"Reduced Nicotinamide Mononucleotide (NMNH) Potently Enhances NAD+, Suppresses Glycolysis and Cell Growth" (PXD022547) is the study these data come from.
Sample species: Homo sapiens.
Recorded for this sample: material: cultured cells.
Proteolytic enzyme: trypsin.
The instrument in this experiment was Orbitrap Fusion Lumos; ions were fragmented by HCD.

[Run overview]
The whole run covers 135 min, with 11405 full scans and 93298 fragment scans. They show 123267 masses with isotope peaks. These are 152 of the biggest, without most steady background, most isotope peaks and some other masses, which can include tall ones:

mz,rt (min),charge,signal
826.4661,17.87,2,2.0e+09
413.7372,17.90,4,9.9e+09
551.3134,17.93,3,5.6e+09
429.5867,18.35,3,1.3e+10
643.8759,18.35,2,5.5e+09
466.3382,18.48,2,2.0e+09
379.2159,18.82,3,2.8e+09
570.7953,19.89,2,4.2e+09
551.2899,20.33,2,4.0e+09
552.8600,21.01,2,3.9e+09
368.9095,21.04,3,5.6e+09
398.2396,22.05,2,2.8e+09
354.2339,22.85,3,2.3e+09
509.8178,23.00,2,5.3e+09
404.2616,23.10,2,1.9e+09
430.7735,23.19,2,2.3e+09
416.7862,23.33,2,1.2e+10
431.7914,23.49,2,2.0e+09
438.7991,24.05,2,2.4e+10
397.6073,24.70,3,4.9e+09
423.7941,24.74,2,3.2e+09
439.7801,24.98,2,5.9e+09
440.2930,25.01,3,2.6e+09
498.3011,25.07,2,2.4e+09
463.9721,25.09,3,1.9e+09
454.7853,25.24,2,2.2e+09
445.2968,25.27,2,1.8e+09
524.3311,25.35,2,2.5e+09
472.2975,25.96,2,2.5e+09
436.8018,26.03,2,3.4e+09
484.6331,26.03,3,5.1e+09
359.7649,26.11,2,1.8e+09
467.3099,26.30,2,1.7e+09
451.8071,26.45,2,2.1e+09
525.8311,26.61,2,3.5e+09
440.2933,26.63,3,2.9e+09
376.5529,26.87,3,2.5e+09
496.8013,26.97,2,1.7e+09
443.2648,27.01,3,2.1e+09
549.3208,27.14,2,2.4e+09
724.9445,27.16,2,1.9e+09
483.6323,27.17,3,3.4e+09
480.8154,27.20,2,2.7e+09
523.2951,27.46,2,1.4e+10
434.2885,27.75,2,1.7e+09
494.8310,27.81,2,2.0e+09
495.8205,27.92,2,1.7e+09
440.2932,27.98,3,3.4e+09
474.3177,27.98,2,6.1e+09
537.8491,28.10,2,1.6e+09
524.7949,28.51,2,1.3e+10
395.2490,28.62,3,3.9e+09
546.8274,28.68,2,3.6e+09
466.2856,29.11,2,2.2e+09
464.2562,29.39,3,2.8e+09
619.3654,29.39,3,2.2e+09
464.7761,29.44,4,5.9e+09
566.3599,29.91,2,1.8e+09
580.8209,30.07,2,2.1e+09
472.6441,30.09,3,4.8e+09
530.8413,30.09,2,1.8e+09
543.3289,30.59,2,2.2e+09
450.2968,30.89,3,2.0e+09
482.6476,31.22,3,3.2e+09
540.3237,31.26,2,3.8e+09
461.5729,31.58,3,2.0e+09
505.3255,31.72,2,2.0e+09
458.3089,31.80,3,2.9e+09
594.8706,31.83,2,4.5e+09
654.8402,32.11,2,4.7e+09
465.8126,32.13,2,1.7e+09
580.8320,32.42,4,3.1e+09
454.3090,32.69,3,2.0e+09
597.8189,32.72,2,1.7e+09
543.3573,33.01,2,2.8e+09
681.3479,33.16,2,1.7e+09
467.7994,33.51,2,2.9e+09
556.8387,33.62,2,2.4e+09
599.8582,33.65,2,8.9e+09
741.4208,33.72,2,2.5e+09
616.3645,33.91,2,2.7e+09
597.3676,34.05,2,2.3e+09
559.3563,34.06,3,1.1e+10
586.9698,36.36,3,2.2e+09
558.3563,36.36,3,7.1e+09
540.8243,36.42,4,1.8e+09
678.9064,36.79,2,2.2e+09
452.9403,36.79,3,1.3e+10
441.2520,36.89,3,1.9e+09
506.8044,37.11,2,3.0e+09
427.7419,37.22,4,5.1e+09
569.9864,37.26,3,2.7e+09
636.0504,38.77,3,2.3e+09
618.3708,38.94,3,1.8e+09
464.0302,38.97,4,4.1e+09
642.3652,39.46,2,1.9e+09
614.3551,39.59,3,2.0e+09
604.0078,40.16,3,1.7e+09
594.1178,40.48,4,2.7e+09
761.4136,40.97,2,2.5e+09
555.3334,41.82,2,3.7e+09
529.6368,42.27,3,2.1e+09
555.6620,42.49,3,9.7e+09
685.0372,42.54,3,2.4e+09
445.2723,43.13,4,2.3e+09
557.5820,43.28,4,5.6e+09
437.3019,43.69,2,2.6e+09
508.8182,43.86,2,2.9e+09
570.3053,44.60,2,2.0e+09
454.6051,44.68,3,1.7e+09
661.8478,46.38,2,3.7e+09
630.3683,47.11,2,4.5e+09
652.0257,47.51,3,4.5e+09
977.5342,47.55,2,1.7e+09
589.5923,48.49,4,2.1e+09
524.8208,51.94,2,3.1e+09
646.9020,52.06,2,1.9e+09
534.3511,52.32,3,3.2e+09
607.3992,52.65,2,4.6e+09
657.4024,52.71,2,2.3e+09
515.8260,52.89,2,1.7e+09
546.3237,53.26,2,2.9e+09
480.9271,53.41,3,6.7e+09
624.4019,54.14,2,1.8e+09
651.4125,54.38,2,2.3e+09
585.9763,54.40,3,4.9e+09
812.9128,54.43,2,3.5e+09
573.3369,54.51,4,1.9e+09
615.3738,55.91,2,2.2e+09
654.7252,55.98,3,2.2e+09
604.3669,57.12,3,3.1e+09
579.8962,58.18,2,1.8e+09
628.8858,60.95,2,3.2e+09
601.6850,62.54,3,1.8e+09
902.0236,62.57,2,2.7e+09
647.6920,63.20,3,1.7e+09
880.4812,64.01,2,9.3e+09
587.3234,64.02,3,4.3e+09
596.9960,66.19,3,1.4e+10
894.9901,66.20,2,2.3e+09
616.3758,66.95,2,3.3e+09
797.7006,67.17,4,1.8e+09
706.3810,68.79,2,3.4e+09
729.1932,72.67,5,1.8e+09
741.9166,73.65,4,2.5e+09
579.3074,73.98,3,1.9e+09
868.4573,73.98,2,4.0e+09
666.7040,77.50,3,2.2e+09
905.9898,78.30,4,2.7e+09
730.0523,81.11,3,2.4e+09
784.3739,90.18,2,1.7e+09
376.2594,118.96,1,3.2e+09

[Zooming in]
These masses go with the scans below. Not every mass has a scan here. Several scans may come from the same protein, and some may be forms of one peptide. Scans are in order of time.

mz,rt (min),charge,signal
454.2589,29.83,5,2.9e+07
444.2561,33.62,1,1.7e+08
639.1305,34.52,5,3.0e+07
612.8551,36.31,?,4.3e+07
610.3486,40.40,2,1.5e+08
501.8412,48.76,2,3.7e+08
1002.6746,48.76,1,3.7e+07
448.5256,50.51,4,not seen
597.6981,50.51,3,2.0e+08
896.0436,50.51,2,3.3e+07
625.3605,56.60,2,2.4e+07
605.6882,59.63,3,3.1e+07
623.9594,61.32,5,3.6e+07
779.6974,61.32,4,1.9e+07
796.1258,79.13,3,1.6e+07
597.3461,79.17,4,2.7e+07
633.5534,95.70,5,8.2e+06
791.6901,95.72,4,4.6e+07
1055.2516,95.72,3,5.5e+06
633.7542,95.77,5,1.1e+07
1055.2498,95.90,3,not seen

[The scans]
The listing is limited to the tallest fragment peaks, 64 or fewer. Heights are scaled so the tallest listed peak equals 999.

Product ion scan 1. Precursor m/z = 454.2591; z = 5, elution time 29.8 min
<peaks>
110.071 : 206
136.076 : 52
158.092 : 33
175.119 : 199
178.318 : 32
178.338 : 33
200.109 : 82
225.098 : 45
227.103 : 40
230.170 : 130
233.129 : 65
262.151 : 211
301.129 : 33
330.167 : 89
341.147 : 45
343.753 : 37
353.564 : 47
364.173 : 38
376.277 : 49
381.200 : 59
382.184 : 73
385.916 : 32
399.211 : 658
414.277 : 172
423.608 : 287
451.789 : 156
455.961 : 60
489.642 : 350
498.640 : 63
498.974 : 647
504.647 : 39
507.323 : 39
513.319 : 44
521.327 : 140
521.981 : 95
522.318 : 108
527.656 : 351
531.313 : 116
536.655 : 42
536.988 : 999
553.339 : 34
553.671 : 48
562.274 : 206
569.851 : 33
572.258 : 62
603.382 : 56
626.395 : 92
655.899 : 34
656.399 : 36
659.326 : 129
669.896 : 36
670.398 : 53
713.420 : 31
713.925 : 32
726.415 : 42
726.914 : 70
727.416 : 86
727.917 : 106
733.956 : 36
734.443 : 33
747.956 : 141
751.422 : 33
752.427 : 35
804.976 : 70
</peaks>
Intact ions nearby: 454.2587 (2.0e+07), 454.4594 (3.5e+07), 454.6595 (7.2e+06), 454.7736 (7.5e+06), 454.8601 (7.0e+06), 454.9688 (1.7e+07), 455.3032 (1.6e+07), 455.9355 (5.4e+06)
Candidate peptides:
#1 (tmt)-VK(tmt)TDRPLPENPYHSR (prob. 0.99)
Protein: NADH dehydrogenase [ubiquinone] 1 alpha subcomplex subunit 8 (NDUFA8, P51970)
Fragment annotation: 110.07 is H immonium, 136.08 is Y immonium, 158.09 is y1-NH3+, 175.12 is y1+, 200.11 is y3++, 225.10 is HS internal, 227.10 is PE internal, 230.17 is tag ion, 262.15 is y2+, 301.13 is YH internal, 330.17 is y5++, 341.15 is PEN internal, 343.75 is b2++, 353.56 is b5+++, 381.20 is y3-H2O+, 382.18 is y3-NH3+, 385.92 is b6+++, 399.21 is y3+, 423.61 is b7+++, 451.79 is b4++, 455.96 is b8+++, 498.97 is b9+++, 521.33 is b5-NH3++, 536.99 is b10+++, 562.27 is y4+, 569.85 is b6-NH3++, 626.40 is b7-NH3++, 659.33 is y5+, 747.96 is b9++, 804.98 is b10++

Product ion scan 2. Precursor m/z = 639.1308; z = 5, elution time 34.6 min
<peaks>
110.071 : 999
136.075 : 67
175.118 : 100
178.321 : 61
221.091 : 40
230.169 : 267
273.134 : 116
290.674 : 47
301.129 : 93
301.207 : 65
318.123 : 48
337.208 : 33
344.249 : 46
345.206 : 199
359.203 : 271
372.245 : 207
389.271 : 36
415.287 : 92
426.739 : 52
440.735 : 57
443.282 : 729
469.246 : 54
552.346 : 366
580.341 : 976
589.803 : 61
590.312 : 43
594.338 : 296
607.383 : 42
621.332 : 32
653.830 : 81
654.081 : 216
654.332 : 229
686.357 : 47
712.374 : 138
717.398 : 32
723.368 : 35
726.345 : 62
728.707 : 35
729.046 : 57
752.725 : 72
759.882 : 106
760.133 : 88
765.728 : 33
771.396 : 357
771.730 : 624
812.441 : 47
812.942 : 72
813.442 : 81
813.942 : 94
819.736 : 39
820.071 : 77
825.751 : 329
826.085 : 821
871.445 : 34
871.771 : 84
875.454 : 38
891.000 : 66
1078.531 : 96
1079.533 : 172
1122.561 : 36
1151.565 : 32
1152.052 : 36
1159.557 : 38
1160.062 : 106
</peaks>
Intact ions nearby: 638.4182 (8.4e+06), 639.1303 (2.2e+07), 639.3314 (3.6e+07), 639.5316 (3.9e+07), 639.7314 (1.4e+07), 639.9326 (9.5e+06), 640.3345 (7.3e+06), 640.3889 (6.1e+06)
Candidate peptides:
#1 (tmt)-AAAHHYGAQC(cam)DK(tmt)PNK(tmt)EFMLC(cam)R (prob. 0.99)
Protein: NADH dehydrogenase [ubiquinone] 1 alpha subcomplex subunit 8 (NDUFA8, P51970)
Fragment annotation: 110.07 is H immonium, 136.08 is Y immonium, 175.12 is y1+, 221.09 is YG internal, 230.17 is tag ion, 273.13 is HY-CO internal, 290.67 is b4++, 301.13 is HY internal, 301.21 is b1+, 318.12 is y2-NH3+, 344.25 is a2+, 359.20 is b5++, 372.25 is b2+, 415.29 is a3+, 440.74 is b6++, 443.28 is b3+, 469.25 is b7++, 552.35 is a4+, 580.34 is b4+, 594.34 is y10+++, 712.37 is y9++, 717.40 is b5+, 726.35 is y5+, 728.71 is y13+++, 729.05 is y13+++ 13C, 771.40 is y15+++, 771.73 is y15+++ 13C, 825.75 is y16+++, 826.09 is y16+++ 13C, 871.45 is y17+++, 891.00 is y10++

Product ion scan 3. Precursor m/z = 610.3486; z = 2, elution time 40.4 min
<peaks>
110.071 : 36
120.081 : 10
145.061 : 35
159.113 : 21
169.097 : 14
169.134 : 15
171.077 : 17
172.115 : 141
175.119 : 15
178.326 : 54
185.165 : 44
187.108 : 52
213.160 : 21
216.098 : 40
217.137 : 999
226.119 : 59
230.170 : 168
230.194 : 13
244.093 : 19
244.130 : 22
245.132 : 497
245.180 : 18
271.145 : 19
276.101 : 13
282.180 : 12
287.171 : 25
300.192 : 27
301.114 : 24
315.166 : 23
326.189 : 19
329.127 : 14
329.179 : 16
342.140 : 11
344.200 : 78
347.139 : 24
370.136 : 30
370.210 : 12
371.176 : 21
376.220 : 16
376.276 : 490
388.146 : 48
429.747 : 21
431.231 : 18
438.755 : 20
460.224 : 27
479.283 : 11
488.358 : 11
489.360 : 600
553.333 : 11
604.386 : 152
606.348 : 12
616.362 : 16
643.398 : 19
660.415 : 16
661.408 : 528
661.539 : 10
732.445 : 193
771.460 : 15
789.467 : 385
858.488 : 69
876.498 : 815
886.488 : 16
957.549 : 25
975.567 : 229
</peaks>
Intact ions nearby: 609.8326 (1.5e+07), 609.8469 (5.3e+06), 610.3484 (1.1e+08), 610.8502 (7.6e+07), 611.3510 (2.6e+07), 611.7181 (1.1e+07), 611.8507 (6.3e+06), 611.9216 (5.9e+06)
Candidate peptides:
#1 MLVSGAGDIK(tmt) (prob. 0.99)
Protein: T-complex protein 1 subunit zeta (CCT6A, P40227) (or a close relative)
Fragment annotation: 145.06 is SG internal, 159.11 is VS-CO internal, 169.10 is VS-H2O internal, 185.17 is LV-CO internal, 187.11 is VS internal, 213.16 is LV internal, 216.10 is SGA internal, 217.14 is a2+, 226.12 is VSG-H2O internal, 230.17 is tag ion, 244.09 is AGD internal, 244.13 is VSG internal, 245.13 is b2+, 282.18 is LVS-H2O internal, 300.19 is LVS internal, 301.11 is GAGD internal, 315.17 is VSGA internal, 326.19 is b3-H2O+, 344.20 is b3+, 376.28 is y1+, 429.75 is y7-H2O++, 431.23 is b4+, 438.76 is y7++, 479.28 is y8-H2O++, 489.36 is y2+, 604.39 is y3+, 643.40 is y4-H2O+, 661.41 is y4+, 732.45 is y5+, 771.46 is y6-H2O+, 789.47 is y6+, 858.49 is y7-H2O+, 876.50 is y7+, 957.55 is y8-H2O+, 975.57 is y8+

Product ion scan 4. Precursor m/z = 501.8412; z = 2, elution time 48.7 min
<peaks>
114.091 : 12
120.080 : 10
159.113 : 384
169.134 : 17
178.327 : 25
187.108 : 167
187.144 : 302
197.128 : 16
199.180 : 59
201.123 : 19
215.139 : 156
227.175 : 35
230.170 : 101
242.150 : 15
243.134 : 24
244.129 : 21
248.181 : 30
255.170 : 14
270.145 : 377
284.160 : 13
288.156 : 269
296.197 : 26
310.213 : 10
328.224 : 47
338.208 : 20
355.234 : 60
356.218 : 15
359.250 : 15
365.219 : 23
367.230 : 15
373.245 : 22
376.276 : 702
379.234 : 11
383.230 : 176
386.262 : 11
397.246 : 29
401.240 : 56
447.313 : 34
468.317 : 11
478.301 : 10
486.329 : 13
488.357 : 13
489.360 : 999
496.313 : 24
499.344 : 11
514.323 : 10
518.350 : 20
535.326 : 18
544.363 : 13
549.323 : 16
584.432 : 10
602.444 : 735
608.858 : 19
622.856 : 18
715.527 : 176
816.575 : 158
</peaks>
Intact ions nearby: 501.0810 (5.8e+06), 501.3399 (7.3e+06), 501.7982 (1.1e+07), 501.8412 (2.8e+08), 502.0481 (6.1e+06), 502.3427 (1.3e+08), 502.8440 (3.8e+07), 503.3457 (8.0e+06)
Candidate peptides:
#1 SVTLLIK(tmt) (prob. 0.98)
Protein: T-complex protein 1 subunit zeta (CCT6A, P40227)
Fragment annotation: 159.11 is a2+, 187.11 is b2+, 187.14 is TL-CO internal, 197.13 is TL-H2O internal, 199.18 is LL-CO internal, 201.12 is VT internal, 215.14 is TL internal, 227.18 is LL internal, 230.17 is tag ion, 270.15 is b3-H2O+, 288.16 is b3+, 310.21 is TLL-H2O internal, 328.22 is TLL internal, 359.25 is y1-NH3+, 373.25 is a4+, 376.28 is y1+, 383.23 is b4-H2O+, 401.24 is b4+, 486.33 is a5+, 489.36 is y2+, 496.31 is b5-H2O+, 514.32 is b5+, 584.43 is y3-H2O+, 602.44 is y3+, 715.53 is y4+, 816.58 is y5+

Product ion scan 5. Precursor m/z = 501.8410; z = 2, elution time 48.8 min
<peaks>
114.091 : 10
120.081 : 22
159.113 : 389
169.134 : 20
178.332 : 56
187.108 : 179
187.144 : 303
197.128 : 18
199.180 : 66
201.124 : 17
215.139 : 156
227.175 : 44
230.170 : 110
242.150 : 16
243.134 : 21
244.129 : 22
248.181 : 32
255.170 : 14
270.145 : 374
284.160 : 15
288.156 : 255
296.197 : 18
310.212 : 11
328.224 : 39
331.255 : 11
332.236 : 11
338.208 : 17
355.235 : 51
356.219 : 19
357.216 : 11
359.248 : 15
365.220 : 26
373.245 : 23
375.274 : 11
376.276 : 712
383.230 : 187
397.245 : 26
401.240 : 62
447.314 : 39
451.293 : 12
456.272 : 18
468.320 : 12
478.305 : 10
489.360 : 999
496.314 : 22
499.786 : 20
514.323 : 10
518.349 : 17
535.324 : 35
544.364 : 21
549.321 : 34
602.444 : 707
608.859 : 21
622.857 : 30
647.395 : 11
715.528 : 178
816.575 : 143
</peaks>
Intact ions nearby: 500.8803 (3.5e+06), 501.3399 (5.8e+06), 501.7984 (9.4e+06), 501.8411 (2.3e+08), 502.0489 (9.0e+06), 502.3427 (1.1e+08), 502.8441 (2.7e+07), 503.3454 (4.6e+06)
Same precursor as scan 4 and at about the same time. The peaks in common include that scan's b3+, b4+, b5+, y1+, y2+, y3+, y4+ and y5+.
Candidate peptides:
#1 SVTLLIK(tmt) (prob. 0.98)
Protein: T-complex protein 1 subunit zeta (CCT6A, P40227)
Fragment annotation: 159.11 is a2+, 187.11 is b2+, 187.14 is TL-CO internal, 197.13 is TL-H2O internal, 199.18 is LL-CO internal, 201.12 is VT internal, 215.14 is TL internal, 227.18 is LL internal, 230.17 is tag ion, 270.15 is b3-H2O+, 288.16 is b3+, 310.21 is TLL-H2O internal, 328.22 is TLL internal, 359.25 is y1-NH3+, 373.25 is a4+, 376.28 is y1+, 383.23 is b4-H2O+, 401.24 is b4+, 489.36 is y2+, 496.31 is b5-H2O+, 514.32 is b5+, 602.44 is y3+, 715.53 is y4+, 816.58 is y5+

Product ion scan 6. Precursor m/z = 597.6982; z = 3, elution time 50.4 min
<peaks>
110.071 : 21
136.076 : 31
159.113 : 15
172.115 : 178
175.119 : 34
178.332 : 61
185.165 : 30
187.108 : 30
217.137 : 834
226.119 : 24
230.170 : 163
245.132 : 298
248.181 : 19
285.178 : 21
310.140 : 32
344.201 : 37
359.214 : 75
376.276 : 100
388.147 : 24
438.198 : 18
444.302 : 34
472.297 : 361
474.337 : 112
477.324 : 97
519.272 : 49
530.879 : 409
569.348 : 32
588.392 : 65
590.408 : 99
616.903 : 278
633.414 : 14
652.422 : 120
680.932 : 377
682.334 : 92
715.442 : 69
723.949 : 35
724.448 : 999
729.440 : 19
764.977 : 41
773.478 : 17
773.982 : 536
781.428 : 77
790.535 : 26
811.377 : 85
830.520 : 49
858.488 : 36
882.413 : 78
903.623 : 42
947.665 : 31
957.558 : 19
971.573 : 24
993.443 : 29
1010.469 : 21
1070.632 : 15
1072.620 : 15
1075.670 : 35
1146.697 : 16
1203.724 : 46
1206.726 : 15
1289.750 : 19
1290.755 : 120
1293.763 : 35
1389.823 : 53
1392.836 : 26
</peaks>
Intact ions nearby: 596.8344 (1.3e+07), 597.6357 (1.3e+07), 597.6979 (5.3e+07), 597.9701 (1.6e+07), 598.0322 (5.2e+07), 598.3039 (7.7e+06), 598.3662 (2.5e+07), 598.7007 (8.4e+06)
Compared with scan 3, this peptide measures about 571.39 Da heavier. Recurring here: scan 3's b2+, b3+ and y1+. Moved by the same mass, divided by the ion's charge: scan 3's y7++ to 724.45 (y10++ here).
Candidate peptides:
#1 MLVSGAGDIK(tmt)LTK(tmt) (prob. 0.99)
Protein: T-complex protein 1 subunit zeta (CCT6A, P40227) (or a close relative)
Fragment annotation: 159.11 is VS-CO internal, 187.11 is VS internal, 217.14 is a2+, 230.17 is tag ion, 245.13 is b2+, 344.20 is b3+, 376.28 is y1+, 474.34 is y4++, 477.32 is y2+, 530.88 is y5++, 588.39 is y6++, 590.41 is y3+, 616.90 is y7++, 652.42 is y8++, 680.93 is y9++, 715.44 is y10-H2O++, 724.45 is y10++, 764.98 is y11-H2O++, 773.98 is y11++, 830.52 is y12++, 947.67 is y4+

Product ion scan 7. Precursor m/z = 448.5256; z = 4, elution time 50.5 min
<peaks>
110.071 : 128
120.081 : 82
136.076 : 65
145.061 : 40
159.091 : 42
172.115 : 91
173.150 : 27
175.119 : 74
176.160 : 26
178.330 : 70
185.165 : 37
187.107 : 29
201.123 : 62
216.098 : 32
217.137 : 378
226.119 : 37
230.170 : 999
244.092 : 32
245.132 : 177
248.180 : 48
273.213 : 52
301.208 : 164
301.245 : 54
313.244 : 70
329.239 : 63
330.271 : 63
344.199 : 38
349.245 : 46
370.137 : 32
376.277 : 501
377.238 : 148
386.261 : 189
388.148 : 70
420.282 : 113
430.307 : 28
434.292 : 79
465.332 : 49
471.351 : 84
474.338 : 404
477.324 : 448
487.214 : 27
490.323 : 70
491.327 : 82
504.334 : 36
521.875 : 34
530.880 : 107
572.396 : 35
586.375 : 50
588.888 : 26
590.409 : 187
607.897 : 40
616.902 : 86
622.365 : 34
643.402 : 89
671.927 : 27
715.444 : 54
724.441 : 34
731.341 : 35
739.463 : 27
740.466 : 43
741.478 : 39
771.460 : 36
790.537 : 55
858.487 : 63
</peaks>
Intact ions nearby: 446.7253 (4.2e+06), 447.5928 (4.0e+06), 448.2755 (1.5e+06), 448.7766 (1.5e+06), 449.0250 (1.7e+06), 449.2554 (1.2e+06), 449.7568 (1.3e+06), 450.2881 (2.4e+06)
Same neutral mass as scan 6, in a different charge state and at about the same time. The peaks in common include scan 6's b2+, b3+, y1+, y2+, y3+, y4++, y5++ and y7++.
Candidate peptides:
#1 MLVSGAGDIK(tmt)LTK(tmt) (prob. 0.99)
Protein: T-complex protein 1 subunit zeta (CCT6A, P40227) (or a close relative)
Fragment annotation: 145.06 is SG internal, 187.11 is VS internal, 216.10 is SGA internal, 217.14 is a2+, 230.17 is tag ion, 244.09 is AGD internal, 245.13 is b2+, 344.20 is b3+, 376.28 is y1+, 465.33 is y4-H2O++, 471.35 is IK(tmt) internal, 474.34 is y4++, 477.32 is y2+, 521.88 is y5-H2O++, 530.88 is y5++, 572.40 is y3-H2O+, 586.38 is DIK(tmt) internal, 590.41 is y3+, 607.90 is y7-H2O++, 616.90 is y7++, 643.40 is GDIK(tmt) internal, 671.93 is y9-H2O++, 715.44 is y10-H2O++, 731.34 is b8+

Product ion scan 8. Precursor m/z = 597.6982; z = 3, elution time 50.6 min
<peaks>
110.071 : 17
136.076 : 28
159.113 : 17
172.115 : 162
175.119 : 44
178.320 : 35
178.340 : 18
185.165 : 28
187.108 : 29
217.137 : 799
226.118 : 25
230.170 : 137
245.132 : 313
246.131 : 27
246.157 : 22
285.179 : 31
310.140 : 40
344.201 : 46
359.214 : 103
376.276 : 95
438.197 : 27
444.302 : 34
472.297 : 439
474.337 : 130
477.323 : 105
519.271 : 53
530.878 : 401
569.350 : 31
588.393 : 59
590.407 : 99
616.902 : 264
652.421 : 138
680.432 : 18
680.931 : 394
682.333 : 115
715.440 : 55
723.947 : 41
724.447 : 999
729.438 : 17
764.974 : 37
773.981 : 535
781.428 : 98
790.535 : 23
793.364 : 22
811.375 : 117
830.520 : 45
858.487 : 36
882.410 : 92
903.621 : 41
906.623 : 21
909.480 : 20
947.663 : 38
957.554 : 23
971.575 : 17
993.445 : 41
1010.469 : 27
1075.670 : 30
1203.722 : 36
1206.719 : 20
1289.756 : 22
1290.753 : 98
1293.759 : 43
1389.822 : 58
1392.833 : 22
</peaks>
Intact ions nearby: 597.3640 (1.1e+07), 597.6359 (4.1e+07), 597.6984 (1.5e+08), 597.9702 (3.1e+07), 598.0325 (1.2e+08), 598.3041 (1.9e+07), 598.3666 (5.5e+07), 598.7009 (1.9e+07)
Same precursor as scan 6 and at about the same time. Recurring here: scan 6's y5++, y6++, y7++, y8++, y9++, y10++, y11++ and y12++.
Candidate peptides:
#1 MLVSGAGDIK(tmt)LTK(tmt) (prob. 0.99)
Protein: T-complex protein 1 subunit zeta (CCT6A, P40227) (or a close relative)
Fragment annotation: 159.11 is VS-CO internal, 187.11 is VS internal, 217.14 is a2+, 230.17 is tag ion, 245.13 is b2+, 344.20 is b3+, 376.28 is y1+, 474.34 is y4++, 477.32 is y2+, 530.88 is y5++, 588.39 is y6++, 590.41 is y3+, 616.90 is y7++, 652.42 is y8++, 680.93 is y9++, 715.44 is y10-H2O++, 724.45 is y10++, 764.97 is y11-H2O++, 773.98 is y11++, 830.52 is y12++, 947.66 is y4+

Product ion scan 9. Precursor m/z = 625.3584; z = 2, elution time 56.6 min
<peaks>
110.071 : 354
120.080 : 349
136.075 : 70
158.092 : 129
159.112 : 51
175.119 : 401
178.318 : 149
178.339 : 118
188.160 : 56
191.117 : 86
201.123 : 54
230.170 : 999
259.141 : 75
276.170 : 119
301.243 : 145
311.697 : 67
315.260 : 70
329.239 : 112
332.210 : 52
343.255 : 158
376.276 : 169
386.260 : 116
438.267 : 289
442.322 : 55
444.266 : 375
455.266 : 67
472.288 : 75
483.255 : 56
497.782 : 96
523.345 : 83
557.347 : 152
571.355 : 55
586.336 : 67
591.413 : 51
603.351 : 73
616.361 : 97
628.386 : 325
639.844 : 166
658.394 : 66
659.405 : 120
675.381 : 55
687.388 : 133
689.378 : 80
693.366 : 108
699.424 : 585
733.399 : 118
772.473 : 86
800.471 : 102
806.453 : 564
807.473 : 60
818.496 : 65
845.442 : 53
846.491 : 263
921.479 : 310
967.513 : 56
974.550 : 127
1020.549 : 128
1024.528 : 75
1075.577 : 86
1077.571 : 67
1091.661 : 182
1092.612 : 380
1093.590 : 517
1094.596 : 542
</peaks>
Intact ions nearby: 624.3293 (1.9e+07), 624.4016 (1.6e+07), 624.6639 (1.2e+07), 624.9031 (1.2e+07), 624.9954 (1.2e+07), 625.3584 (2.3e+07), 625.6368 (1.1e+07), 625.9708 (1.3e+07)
Candidate peptides:
#1 (tmt)-VDLAAFQTR (prob. 0.99)
Protein: mRNA export factor GLE1 (GLE1, Q53GS7)
Fragment annotation: 120.08 is F immonium, 158.09 is y1-NH3+, 175.12 is y1+, 230.17 is tag ion, 259.14 is y2-NH3+, 276.17 is y2+, 301.24 is a1+, 329.24 is b1+, 444.27 is b2+, 557.35 is b3+, 628.39 is b4+, 693.37 is y6+, 699.42 is b5+, 806.45 is y7+, 818.50 is a6+, 846.49 is b6+, 921.48 is y8+, 974.55 is b7+

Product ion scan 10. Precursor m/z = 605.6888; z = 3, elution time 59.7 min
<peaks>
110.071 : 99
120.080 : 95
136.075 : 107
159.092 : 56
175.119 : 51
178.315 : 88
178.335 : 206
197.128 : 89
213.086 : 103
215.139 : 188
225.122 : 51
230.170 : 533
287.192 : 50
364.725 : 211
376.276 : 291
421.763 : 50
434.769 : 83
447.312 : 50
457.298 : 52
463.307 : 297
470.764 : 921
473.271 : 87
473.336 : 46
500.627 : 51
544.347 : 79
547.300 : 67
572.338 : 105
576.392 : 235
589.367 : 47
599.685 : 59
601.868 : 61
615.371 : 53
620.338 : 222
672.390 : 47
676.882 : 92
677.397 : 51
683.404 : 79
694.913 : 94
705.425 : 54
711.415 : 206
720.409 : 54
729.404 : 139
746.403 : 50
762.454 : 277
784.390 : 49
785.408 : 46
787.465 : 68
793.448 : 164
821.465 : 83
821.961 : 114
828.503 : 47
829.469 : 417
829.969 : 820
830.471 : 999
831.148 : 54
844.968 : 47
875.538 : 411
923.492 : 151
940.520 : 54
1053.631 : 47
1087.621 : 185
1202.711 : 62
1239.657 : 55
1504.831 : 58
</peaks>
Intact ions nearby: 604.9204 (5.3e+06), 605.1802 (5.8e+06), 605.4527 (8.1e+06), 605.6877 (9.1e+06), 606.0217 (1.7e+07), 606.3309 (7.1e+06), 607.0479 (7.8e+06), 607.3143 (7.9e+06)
Candidate peptides:
#1 (tmt)-GWVRPDLGELSK(tmt) (prob. 0.99)
Protein: NADH dehydrogenase [ubiquinone] 1 alpha subcomplex subunit 8 (NDUFA8, P51970)
Fragment annotation: 159.09 is W immonium, 213.09 is PD internal, 230.17 is tag ion, 287.19 is b1+, 364.73 is b4++, 376.28 is y1+, 463.31 is y2+, 470.76 is b6++, 473.27 is b2+, 544.35 is a3+, 547.30 is b8-NH3++, 572.34 is b3+, 576.39 is y3+, 599.69 is precursor-H2O+++, 620.34 is b9++, 676.88 is b10++, 711.42 is b4-NH3+, 762.45 is y5+, 875.54 is y6+, 923.49 is b6-NH3+, 940.52 is b6+, 1087.62 is y8+, 1239.66 is b9+

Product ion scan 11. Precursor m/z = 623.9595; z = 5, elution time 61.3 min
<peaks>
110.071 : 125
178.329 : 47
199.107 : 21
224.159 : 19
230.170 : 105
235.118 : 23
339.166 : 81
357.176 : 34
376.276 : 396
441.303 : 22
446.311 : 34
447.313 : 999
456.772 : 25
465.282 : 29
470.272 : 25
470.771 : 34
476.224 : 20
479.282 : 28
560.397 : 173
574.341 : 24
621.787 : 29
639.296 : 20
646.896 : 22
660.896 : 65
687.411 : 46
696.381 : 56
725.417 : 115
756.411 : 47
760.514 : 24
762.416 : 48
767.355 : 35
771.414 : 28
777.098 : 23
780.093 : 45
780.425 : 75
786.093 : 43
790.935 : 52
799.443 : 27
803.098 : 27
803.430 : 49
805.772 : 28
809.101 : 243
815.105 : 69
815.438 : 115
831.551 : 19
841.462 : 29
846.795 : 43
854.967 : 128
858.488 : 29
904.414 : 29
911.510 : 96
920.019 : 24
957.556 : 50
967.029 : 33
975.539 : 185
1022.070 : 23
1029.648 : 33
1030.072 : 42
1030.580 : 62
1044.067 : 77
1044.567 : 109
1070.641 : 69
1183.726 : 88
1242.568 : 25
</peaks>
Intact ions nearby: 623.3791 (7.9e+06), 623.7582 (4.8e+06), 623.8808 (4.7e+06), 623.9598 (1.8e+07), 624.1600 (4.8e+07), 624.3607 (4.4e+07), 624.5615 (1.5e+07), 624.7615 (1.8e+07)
Candidate peptides:
#1 LTK(tmt)DGNVLLHEMQIQHPTASLIAK(tmt) (prob. 0.99)
Protein: T-complex protein 1 subunit zeta (CCT6A, P40227)
Fragment annotation: 110.07 is H immonium, 199.11 is PT internal, 224.16 is y2++, 230.17 is tag ion, 235.12 is HP internal, 357.18 is PTAS internal, 376.28 is y1+, 447.31 is y2+, 470.27 is b7-H2O++, 470.77 is b7-NH3++, 479.28 is b7++, 560.40 is y3+, 574.34 is TK(tmt)D internal, 660.90 is b10++, 696.38 is b16+++, 725.42 is b11++, 760.51 is y5+, 762.42 is b18+++, 786.09 is b19+++, 790.94 is b12++, 815.11 is b20+++, 815.44 is b20+++ 13C, 831.55 is y6+, 841.46 is b6-NH3+, 854.97 is b13++, 858.49 is b6+, 911.51 is b14++, 957.56 is b7+, 967.03 is y15++, 975.54 is b15++, 1029.65 is y8+, 1044.07 is b16++, 1044.57 is b16++ 13C, 1070.64 is b8+, 1183.73 is b9+

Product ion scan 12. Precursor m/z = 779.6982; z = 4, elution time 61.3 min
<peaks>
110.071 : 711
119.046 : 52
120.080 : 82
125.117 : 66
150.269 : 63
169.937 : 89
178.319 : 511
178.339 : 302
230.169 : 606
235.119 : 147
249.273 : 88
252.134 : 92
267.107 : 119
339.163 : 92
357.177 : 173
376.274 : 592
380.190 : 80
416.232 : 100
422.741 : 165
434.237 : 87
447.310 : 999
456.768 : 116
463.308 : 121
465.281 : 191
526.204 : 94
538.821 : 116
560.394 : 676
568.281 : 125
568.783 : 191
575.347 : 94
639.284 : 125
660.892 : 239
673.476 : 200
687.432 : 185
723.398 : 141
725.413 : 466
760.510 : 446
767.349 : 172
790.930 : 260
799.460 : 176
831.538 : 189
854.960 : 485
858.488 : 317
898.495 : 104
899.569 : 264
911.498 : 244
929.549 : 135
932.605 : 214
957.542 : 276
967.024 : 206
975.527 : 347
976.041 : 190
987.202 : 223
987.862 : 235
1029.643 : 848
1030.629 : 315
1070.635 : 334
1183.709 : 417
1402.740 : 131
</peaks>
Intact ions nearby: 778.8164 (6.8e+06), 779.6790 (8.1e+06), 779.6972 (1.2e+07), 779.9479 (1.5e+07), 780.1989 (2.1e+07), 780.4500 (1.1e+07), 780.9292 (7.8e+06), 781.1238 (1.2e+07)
Same neutral mass as scan 11, in a different charge state and at about the same time. Recurring here: scan 11's b15++, y1+, y2+, y3+, y5+, y6+, y8+ and y15++.
Candidate peptides:
#1 LTK(tmt)DGNVLLHEMQIQHPTASLIAK(tmt) (prob. 0.99)
Protein: T-complex protein 1 subunit zeta (CCT6A, P40227)
Fragment annotation: 110.07 is H immonium, 230.17 is tag ion, 235.12 is HP internal, 267.11 is HE internal, 357.18 is PTAS internal, 376.27 is y1+, 380.19 is LHE internal, 447.31 is y2+, 526.20 is HEMQ internal, 560.39 is y3+, 575.35 is y9-NH3++, 660.89 is b10++, 673.48 is y4+, 725.41 is b11++, 760.51 is y5+, 790.93 is b12++, 831.54 is y6+, 854.96 is b13++, 858.49 is b6+, 898.50 is y14++, 911.50 is b14++, 932.61 is y7+, 957.54 is b7+, 967.02 is y15++, 975.53 is b15++, 1029.64 is y8+, 1070.64 is b8+, 1183.71 is b9+

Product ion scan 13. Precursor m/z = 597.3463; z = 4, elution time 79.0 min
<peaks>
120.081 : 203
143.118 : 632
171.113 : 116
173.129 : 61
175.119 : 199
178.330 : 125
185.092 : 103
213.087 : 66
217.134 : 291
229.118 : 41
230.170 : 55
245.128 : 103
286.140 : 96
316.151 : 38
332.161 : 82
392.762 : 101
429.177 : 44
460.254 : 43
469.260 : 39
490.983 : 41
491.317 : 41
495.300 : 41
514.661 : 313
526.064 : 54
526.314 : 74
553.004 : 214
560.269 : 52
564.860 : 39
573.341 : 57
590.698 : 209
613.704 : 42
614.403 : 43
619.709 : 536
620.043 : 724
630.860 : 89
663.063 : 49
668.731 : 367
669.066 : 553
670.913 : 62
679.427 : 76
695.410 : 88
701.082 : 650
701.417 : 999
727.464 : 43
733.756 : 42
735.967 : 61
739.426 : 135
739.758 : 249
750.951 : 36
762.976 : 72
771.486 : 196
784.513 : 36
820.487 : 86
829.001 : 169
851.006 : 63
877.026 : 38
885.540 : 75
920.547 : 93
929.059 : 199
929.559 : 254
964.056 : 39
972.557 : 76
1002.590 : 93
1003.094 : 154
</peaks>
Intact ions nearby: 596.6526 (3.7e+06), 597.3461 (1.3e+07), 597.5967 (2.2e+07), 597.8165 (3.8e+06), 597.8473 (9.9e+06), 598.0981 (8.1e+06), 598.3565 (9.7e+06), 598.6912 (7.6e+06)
Candidate peptides:
#1 GIDPFSLDALSK(tmt)EGIVALRR (prob. 0.99)
Protein: T-complex protein 1 subunit zeta (CCT6A, P40227)
Fragment annotation: 120.08 is F immonium, 143.12 is a2+, 171.11 is b2+, 175.12 is y1+, 185.09 is DP-CO internal, 213.09 is DP internal, 217.13 is PF-CO internal, 229.12 is ID internal, 230.17 is tag ion, 245.13 is PF internal, 286.14 is b3+, 316.15 is SLD internal, 332.16 is PFS internal, 392.76 is y7++, 490.98 is y11+++, 491.32 is y11+++ 13C, 514.66 is y12+++, 526.06 is y17++++, 526.31 is y17++++ 13C, 553.00 is y13+++, 560.27 is PFSLD internal, 590.70 is y14+++, 619.71 is y15+++, 620.04 is y15+++ 13C, 668.73 is y16+++, 669.07 is y16+++ 13C, 670.91 is y10-NH3++, 679.43 is y10++, 701.08 is y17+++, 701.42 is y17+++ 13C, 735.97 is y11++, 739.43 is y18+++, 739.76 is y18+++ 13C, 762.98 is y12-NH3++, 771.49 is y12++, 784.51 is y7+, 820.49 is y13-NH3++, 829.00 is y13++, 877.03 is y14-NH3++, 885.54 is y14++, 920.55 is y15-NH3++, 929.06 is y15++, 929.56 is y15++ 13C, 1002.59 is y16++, 1003.09 is y16++ 13C

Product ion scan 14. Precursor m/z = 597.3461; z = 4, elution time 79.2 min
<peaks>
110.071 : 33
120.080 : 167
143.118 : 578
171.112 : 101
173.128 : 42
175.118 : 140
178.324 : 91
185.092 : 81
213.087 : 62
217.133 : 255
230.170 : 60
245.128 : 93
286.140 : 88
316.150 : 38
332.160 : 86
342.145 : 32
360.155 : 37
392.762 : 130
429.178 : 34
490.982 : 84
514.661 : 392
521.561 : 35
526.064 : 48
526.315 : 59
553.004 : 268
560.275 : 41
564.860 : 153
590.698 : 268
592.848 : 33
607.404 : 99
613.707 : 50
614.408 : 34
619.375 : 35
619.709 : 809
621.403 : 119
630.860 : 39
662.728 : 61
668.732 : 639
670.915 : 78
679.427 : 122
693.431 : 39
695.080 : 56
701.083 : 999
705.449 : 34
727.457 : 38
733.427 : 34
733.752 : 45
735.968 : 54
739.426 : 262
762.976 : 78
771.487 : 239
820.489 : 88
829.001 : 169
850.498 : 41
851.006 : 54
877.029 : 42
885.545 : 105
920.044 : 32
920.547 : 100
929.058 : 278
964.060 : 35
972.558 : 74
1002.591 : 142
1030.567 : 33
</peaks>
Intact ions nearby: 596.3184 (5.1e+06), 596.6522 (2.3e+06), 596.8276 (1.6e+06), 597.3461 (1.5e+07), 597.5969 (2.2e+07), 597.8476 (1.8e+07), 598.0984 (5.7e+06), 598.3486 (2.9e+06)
Same precursor as scan 13 and at about the same time. The peaks in common include that scan's y14+++, y15++, y15+++, y16++, y16+++, y17+++, y17++++ and y18+++.
Candidate peptides:
#1 GIDPFSLDALSK(tmt)EGIVALRR (prob. 0.99)
Protein: T-complex protein 1 subunit zeta (CCT6A, P40227)
Fragment annotation: 120.08 is F immonium, 143.12 is a2+, 171.11 is b2+, 175.12 is y1+, 185.09 is DP-CO internal, 213.09 is DP internal, 217.13 is PF-CO internal, 230.17 is tag ion, 245.13 is PF internal, 286.14 is b3+, 316.15 is SLD internal, 332.16 is PFS internal, 360.16 is DPF internal, 392.76 is y7++, 490.98 is y11+++, 514.66 is y12+++, 526.06 is y17++++, 526.32 is y17++++ 13C, 553.00 is y13+++, 560.28 is PFSLD internal, 590.70 is y14+++, 592.85 is precursor-H2O++++, 614.41 is y5+, 619.71 is y15+++, 668.73 is y16+++, 670.92 is y10-NH3++, 679.43 is y10++, 701.08 is y17+++, 727.46 is y11-NH3++, 735.97 is y11++, 739.43 is y18+++, 762.98 is y12-NH3++, 771.49 is y12++, 820.49 is y13-NH3++, 829.00 is y13++, 877.03 is y14-NH3++, 885.55 is y14++, 920.55 is y15-NH3++, 929.06 is y15++, 1002.59 is y16++

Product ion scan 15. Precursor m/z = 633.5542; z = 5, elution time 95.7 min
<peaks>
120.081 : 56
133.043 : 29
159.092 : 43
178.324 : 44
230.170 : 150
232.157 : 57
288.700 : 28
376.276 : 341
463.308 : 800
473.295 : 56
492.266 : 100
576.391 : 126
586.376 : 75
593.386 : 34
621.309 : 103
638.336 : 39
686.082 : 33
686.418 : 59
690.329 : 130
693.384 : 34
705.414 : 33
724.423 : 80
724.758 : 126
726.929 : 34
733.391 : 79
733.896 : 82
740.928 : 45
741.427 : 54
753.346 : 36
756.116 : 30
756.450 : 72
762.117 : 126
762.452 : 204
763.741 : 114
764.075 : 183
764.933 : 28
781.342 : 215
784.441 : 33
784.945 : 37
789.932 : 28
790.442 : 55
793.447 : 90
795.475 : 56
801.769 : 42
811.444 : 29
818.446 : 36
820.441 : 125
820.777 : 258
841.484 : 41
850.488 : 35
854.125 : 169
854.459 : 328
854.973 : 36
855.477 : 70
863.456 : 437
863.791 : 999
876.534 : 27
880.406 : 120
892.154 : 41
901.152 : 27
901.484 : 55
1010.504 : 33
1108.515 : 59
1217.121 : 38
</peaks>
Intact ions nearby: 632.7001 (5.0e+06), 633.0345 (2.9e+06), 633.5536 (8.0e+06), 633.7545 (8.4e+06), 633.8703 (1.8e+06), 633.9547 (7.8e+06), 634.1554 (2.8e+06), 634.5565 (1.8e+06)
Compared with scan 10, this peptide measures about 1348.69 Da heavier. The peaks in common include that scan's y1+, y2+, y3+ and y5+.
Candidate peptides:
#1 (tmt)-FDEC(cam)VLDK(tmt)LGWVRPDLGELSK(tmt) (prob. 0.99)
Protein: NADH dehydrogenase [ubiquinone] 1 alpha subcomplex subunit 8 (NDUFA8, P51970)
Fragment annotation: 120.08 is F immonium, 133.04 is C(cam) immonium, 159.09 is W immonium, 230.17 is tag ion, 232.16 is y2++, 288.70 is y3++, 376.28 is y1+, 463.31 is y2+, 473.30 is DK(tmt) internal, 492.27 is b2+, 576.39 is y3+, 586.38 is LDK(tmt) internal, 621.31 is b3+, 686.08 is y14+++, 686.42 is y14+++ 13C, 724.42 is y15+++, 724.76 is y15+++ 13C, 733.39 is b8++, 733.90 is b8++ 13C, 753.35 is a4+, 762.12 is y16+++, 762.45 is y5+, 763.74 is b15+++, 764.08 is b15+++ 13C, 764.93 is y11++, 781.34 is b4+, 784.44 is y12-H2O++, 784.95 is y12-H2O++ 13C, 789.93 is b9++, 793.45 is y12++, 818.45 is b10++, 820.44 is b17+++, 820.78 is b17+++ 13C, 841.48 is y13-NH3++, 863.46 is b18+++, 863.79 is b18+++ 13C, 880.41 is b5+, 901.15 is b19+++, 901.48 is b19+++ 13C, 1108.52 is b7+

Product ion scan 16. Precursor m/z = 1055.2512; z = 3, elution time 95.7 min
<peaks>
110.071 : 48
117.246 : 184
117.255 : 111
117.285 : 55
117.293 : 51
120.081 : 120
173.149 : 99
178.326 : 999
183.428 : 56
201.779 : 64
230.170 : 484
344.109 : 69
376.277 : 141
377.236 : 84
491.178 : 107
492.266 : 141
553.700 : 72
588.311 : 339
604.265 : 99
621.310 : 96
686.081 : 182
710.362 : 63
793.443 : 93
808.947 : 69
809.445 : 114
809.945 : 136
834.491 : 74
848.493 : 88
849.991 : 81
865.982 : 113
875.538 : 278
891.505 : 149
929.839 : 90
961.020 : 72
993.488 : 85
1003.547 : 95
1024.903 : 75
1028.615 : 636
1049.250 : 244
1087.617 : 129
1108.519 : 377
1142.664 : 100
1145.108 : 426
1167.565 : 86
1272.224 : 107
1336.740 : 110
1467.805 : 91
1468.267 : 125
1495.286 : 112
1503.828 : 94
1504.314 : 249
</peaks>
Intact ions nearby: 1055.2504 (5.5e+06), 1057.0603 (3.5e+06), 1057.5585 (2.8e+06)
Same neutral mass as scan 15, in a different charge state and at about the same time. The peaks in common include that scan's b2+, b3+, b7+, y1+ and y12++.
Candidate peptides:
#1 (tmt)-FDEC(cam)VLDK(tmt)LGWVRPDLGELSK(tmt) (prob. 0.99)
Protein: NADH dehydrogenase [ubiquinone] 1 alpha subcomplex subunit 8 (NDUFA8, P51970)
Fragment annotation: 120.08 is F immonium, 230.17 is tag ion, 376.28 is y1+, 377.24 is b1+, 492.27 is b2+, 621.31 is b3+, 793.44 is y12++, 809.45 is b10-H2O++, 809.95 is b10-H2O++ 13C, 849.99 is y13++, 875.54 is y6+, 929.84 is y20+++, 961.02 is b12++, 993.49 is b6+, 1028.62 is y14++, 1049.25 is precursor-H2O+++, 1087.62 is y8+, 1108.52 is b7+, 1142.66 is y16++, 1145.11 is b15++, 1272.22 is y18++, 1336.74 is y19++

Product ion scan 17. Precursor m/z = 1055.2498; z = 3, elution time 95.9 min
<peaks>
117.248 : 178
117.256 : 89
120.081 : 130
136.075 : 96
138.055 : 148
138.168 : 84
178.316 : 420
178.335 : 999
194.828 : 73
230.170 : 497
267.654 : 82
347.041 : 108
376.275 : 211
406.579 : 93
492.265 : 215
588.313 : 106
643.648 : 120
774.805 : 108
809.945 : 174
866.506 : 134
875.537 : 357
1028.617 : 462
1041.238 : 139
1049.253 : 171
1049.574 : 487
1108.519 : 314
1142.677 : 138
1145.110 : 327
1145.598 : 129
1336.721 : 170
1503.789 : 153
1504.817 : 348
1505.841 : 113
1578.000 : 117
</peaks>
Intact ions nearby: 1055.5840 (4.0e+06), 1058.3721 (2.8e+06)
The same precursor as scan 16 and at about the same time. Shared peaks include scan 16's b2+, b7+, b15++, y1+, y6+, y14++ and y16++.
Candidate peptides:
#1 (tmt)-FDEC(cam)VLDK(tmt)LGWVRPDLGELSK(tmt) (prob. 0.90)
Protein: NADH dehydrogenase [ubiquinone] 1 alpha subcomplex subunit 8 (NDUFA8, P51970)
Fragment annotation: 120.08 is F immonium, 230.17 is tag ion, 376.28 is y1+, 492.27 is b2+, 875.54 is y6+, 1028.62 is y14++, 1049.25 is precursor-H2O+++, 1049.57 is precursor-NH3+++, 1108.52 is b7+, 1142.68 is y16++, 1145.11 is b15++

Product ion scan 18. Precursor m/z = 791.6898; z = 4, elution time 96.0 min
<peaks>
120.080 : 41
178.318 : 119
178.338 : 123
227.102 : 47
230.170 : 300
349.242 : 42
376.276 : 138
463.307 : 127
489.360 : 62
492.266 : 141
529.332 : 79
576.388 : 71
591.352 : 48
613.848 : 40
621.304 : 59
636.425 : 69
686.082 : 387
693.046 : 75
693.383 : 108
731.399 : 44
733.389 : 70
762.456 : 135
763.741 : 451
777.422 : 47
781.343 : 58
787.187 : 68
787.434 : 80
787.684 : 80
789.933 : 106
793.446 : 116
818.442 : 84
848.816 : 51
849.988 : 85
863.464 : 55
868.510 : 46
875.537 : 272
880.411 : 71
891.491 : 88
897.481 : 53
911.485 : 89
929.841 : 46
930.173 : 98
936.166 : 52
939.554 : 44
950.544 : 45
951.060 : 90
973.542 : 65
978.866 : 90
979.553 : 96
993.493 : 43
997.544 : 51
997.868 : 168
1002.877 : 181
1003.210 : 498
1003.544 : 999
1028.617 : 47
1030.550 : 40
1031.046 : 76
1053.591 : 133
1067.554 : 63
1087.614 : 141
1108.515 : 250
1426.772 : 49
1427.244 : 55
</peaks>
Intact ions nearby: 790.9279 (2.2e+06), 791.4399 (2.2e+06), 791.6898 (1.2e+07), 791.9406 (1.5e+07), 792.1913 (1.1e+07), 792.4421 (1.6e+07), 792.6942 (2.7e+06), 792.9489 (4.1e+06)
Same neutral mass as scan 16, at another charge and at about the same time. Recurring here: that scan's b7+, y1+, y6+, y8+, y12++, y13++, y14++ and y20+++.
Candidate peptides:
#1 (tmt)-FDEC(cam)VLDK(tmt)LGWVRPDLGELSK(tmt) (prob. 0.99)
Protein: NADH dehydrogenase [ubiquinone] 1 alpha subcomplex subunit 8 (NDUFA8, P51970)
Fragment annotation: 120.08 is F immonium, 230.17 is tag ion, 349.24 is a1+, 376.28 is y1+, 463.31 is y2+, 492.27 is b2+, 576.39 is y3+, 613.85 is y9-NH3++, 621.30 is b3+, 686.08 is y14+++, 693.05 is b13+++, 693.38 is b13+++ 13C, 733.39 is b8++, 762.46 is y5+, 763.74 is b15+++, 781.34 is b4+, 787.19 is precursor-H2O++++, 787.43 is precursor-NH3++++, 787.68 is precursor-NH3++++ 13C, 789.93 is b9++, 793.45 is y12++, 818.44 is b10++, 849.99 is y13++, 863.46 is b18+++, 875.54 is y6+, 880.41 is b5+, 891.49 is y19+++, 911.49 is b11++, 929.84 is y20+++, 930.17 is b20+++, 973.54 is y7-NH3+, 993.49 is b6+, 1028.62 is y14++, 1030.55 is b13-NH3++, 1031.05 is b13-NH3++ 13C, 1087.61 is y8+, 1108.52 is b7+

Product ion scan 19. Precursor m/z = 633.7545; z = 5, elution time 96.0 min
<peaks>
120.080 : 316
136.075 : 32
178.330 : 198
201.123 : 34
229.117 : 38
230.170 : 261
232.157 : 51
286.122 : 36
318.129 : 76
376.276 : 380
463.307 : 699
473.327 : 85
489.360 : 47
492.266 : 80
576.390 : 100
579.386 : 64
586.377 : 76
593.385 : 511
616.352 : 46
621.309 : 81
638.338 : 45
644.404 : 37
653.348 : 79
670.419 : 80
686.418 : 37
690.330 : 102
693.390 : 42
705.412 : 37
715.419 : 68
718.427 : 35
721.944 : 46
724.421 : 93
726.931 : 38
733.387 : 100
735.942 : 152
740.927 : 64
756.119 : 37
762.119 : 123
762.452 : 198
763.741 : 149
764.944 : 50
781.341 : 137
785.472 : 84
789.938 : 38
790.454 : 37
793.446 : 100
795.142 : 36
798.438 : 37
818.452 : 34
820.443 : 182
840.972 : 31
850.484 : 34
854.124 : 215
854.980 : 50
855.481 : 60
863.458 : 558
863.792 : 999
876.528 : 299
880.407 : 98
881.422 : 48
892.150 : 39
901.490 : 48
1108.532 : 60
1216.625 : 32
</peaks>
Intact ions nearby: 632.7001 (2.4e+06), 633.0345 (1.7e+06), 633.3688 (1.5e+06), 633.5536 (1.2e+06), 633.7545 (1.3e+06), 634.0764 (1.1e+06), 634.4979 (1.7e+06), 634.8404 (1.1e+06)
Candidate peptides:
#1 (tmt)-FDEC(cam)VLDK(tmt)LGWVRPDLGELSK(tmt) picked at isotope +1 (prob. 0.99)
Protein: NADH dehydrogenase [ubiquinone] 1 alpha subcomplex subunit 8 (NDUFA8, P51970)
Fragment annotation: 120.08 is F immonium, 201.12 is LS internal, 229.12 is LD internal, 230.17 is tag ion, 232.16 is y2++, 376.28 is y1+, 463.31 is y2+, 492.27 is b2+, 576.39 is y3+, 586.38 is LDK(tmt) internal, 621.31 is b3+, 724.42 is y15+++, 733.39 is b8++, 762.12 is y16+++, 762.45 is y5+, 763.74 is b15+++, 764.94 is y11++, 781.34 is b4+, 789.94 is b9++, 793.45 is y12++, 795.14 is y17+++, 818.45 is b10++, 820.44 is b17+++, 863.46 is b18+++, 863.79 is b18+++ 13C, 880.41 is b5+

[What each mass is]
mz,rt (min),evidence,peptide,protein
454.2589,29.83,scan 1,(tmt)-VK(tmt)TDRPLPENPYHSR,NDUFA8
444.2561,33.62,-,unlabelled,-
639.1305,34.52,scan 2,(tmt)-AAAHHYGAQC(cam)DK(tmt)PNK(tmt)EFMLC(cam)R,NDUFA8
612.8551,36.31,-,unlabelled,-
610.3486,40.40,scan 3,MLVSGAGDIK(tmt),CCT6A (or a close relative)
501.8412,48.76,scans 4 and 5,SVTLLIK(tmt),CCT6A
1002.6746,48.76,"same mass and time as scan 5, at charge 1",SVTLLIK(tmt),CCT6A
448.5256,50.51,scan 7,MLVSGAGDIK(tmt)LTK(tmt),CCT6A (or a close relative)
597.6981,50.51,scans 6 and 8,MLVSGAGDIK(tmt)LTK(tmt),CCT6A (or a close relative)
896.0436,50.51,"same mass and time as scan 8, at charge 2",MLVSGAGDIK(tmt)LTK(tmt),CCT6A (or a close relative)
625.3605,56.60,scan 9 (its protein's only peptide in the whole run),(tmt)-VDLAAFQTR,GLE1 (rests on one peptide)
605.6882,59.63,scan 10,(tmt)-GWVRPDLGELSK(tmt),NDUFA8
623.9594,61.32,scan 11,LTK(tmt)DGNVLLHEMQIQHPTASLIAK(tmt),CCT6A
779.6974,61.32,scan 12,LTK(tmt)DGNVLLHEMQIQHPTASLIAK(tmt),CCT6A
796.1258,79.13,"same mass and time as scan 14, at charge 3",GIDPFSLDALSK(tmt)EGIVALRR,CCT6A
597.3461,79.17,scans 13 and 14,GIDPFSLDALSK(tmt)EGIVALRR,CCT6A
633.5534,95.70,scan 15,(tmt)-FDEC(cam)VLDK(tmt)LGWVRPDLGELSK(tmt),NDUFA8
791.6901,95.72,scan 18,(tmt)-FDEC(cam)VLDK(tmt)LGWVRPDLGELSK(tmt),NDUFA8
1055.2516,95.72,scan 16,(tmt)-FDEC(cam)VLDK(tmt)LGWVRPDLGELSK(tmt),NDUFA8
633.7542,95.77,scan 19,(tmt)-FDEC(cam)VLDK(tmt)LGWVRPDLGELSK(tmt) picked at isotope +1,NDUFA8
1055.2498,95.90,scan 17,(tmt)-FDEC(cam)VLDK(tmt)LGWVRPDLGELSK(tmt),NDUFA8

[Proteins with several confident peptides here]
- Scans 1, 2, 10, 15, 16, 17, 18 and 19: 4 peptides of NADH dehydrogenase [ubiquinone] 1 alpha subcomplex subunit 8 (NDUFA8, P51970). These scans cover residues 27-47, 107-127 and 131-145 of its 172 residues.
- Scans 3, 4, 5, 6, 7, 8, 11, 12, 13 and 14: 5 peptides of T-complex protein 1 subunit zeta (CCT6A, P40227). These scans cover residues 46-79, 296-315 and 371-377 of its 531 residues. 2 of the peptides could also come from a close relative.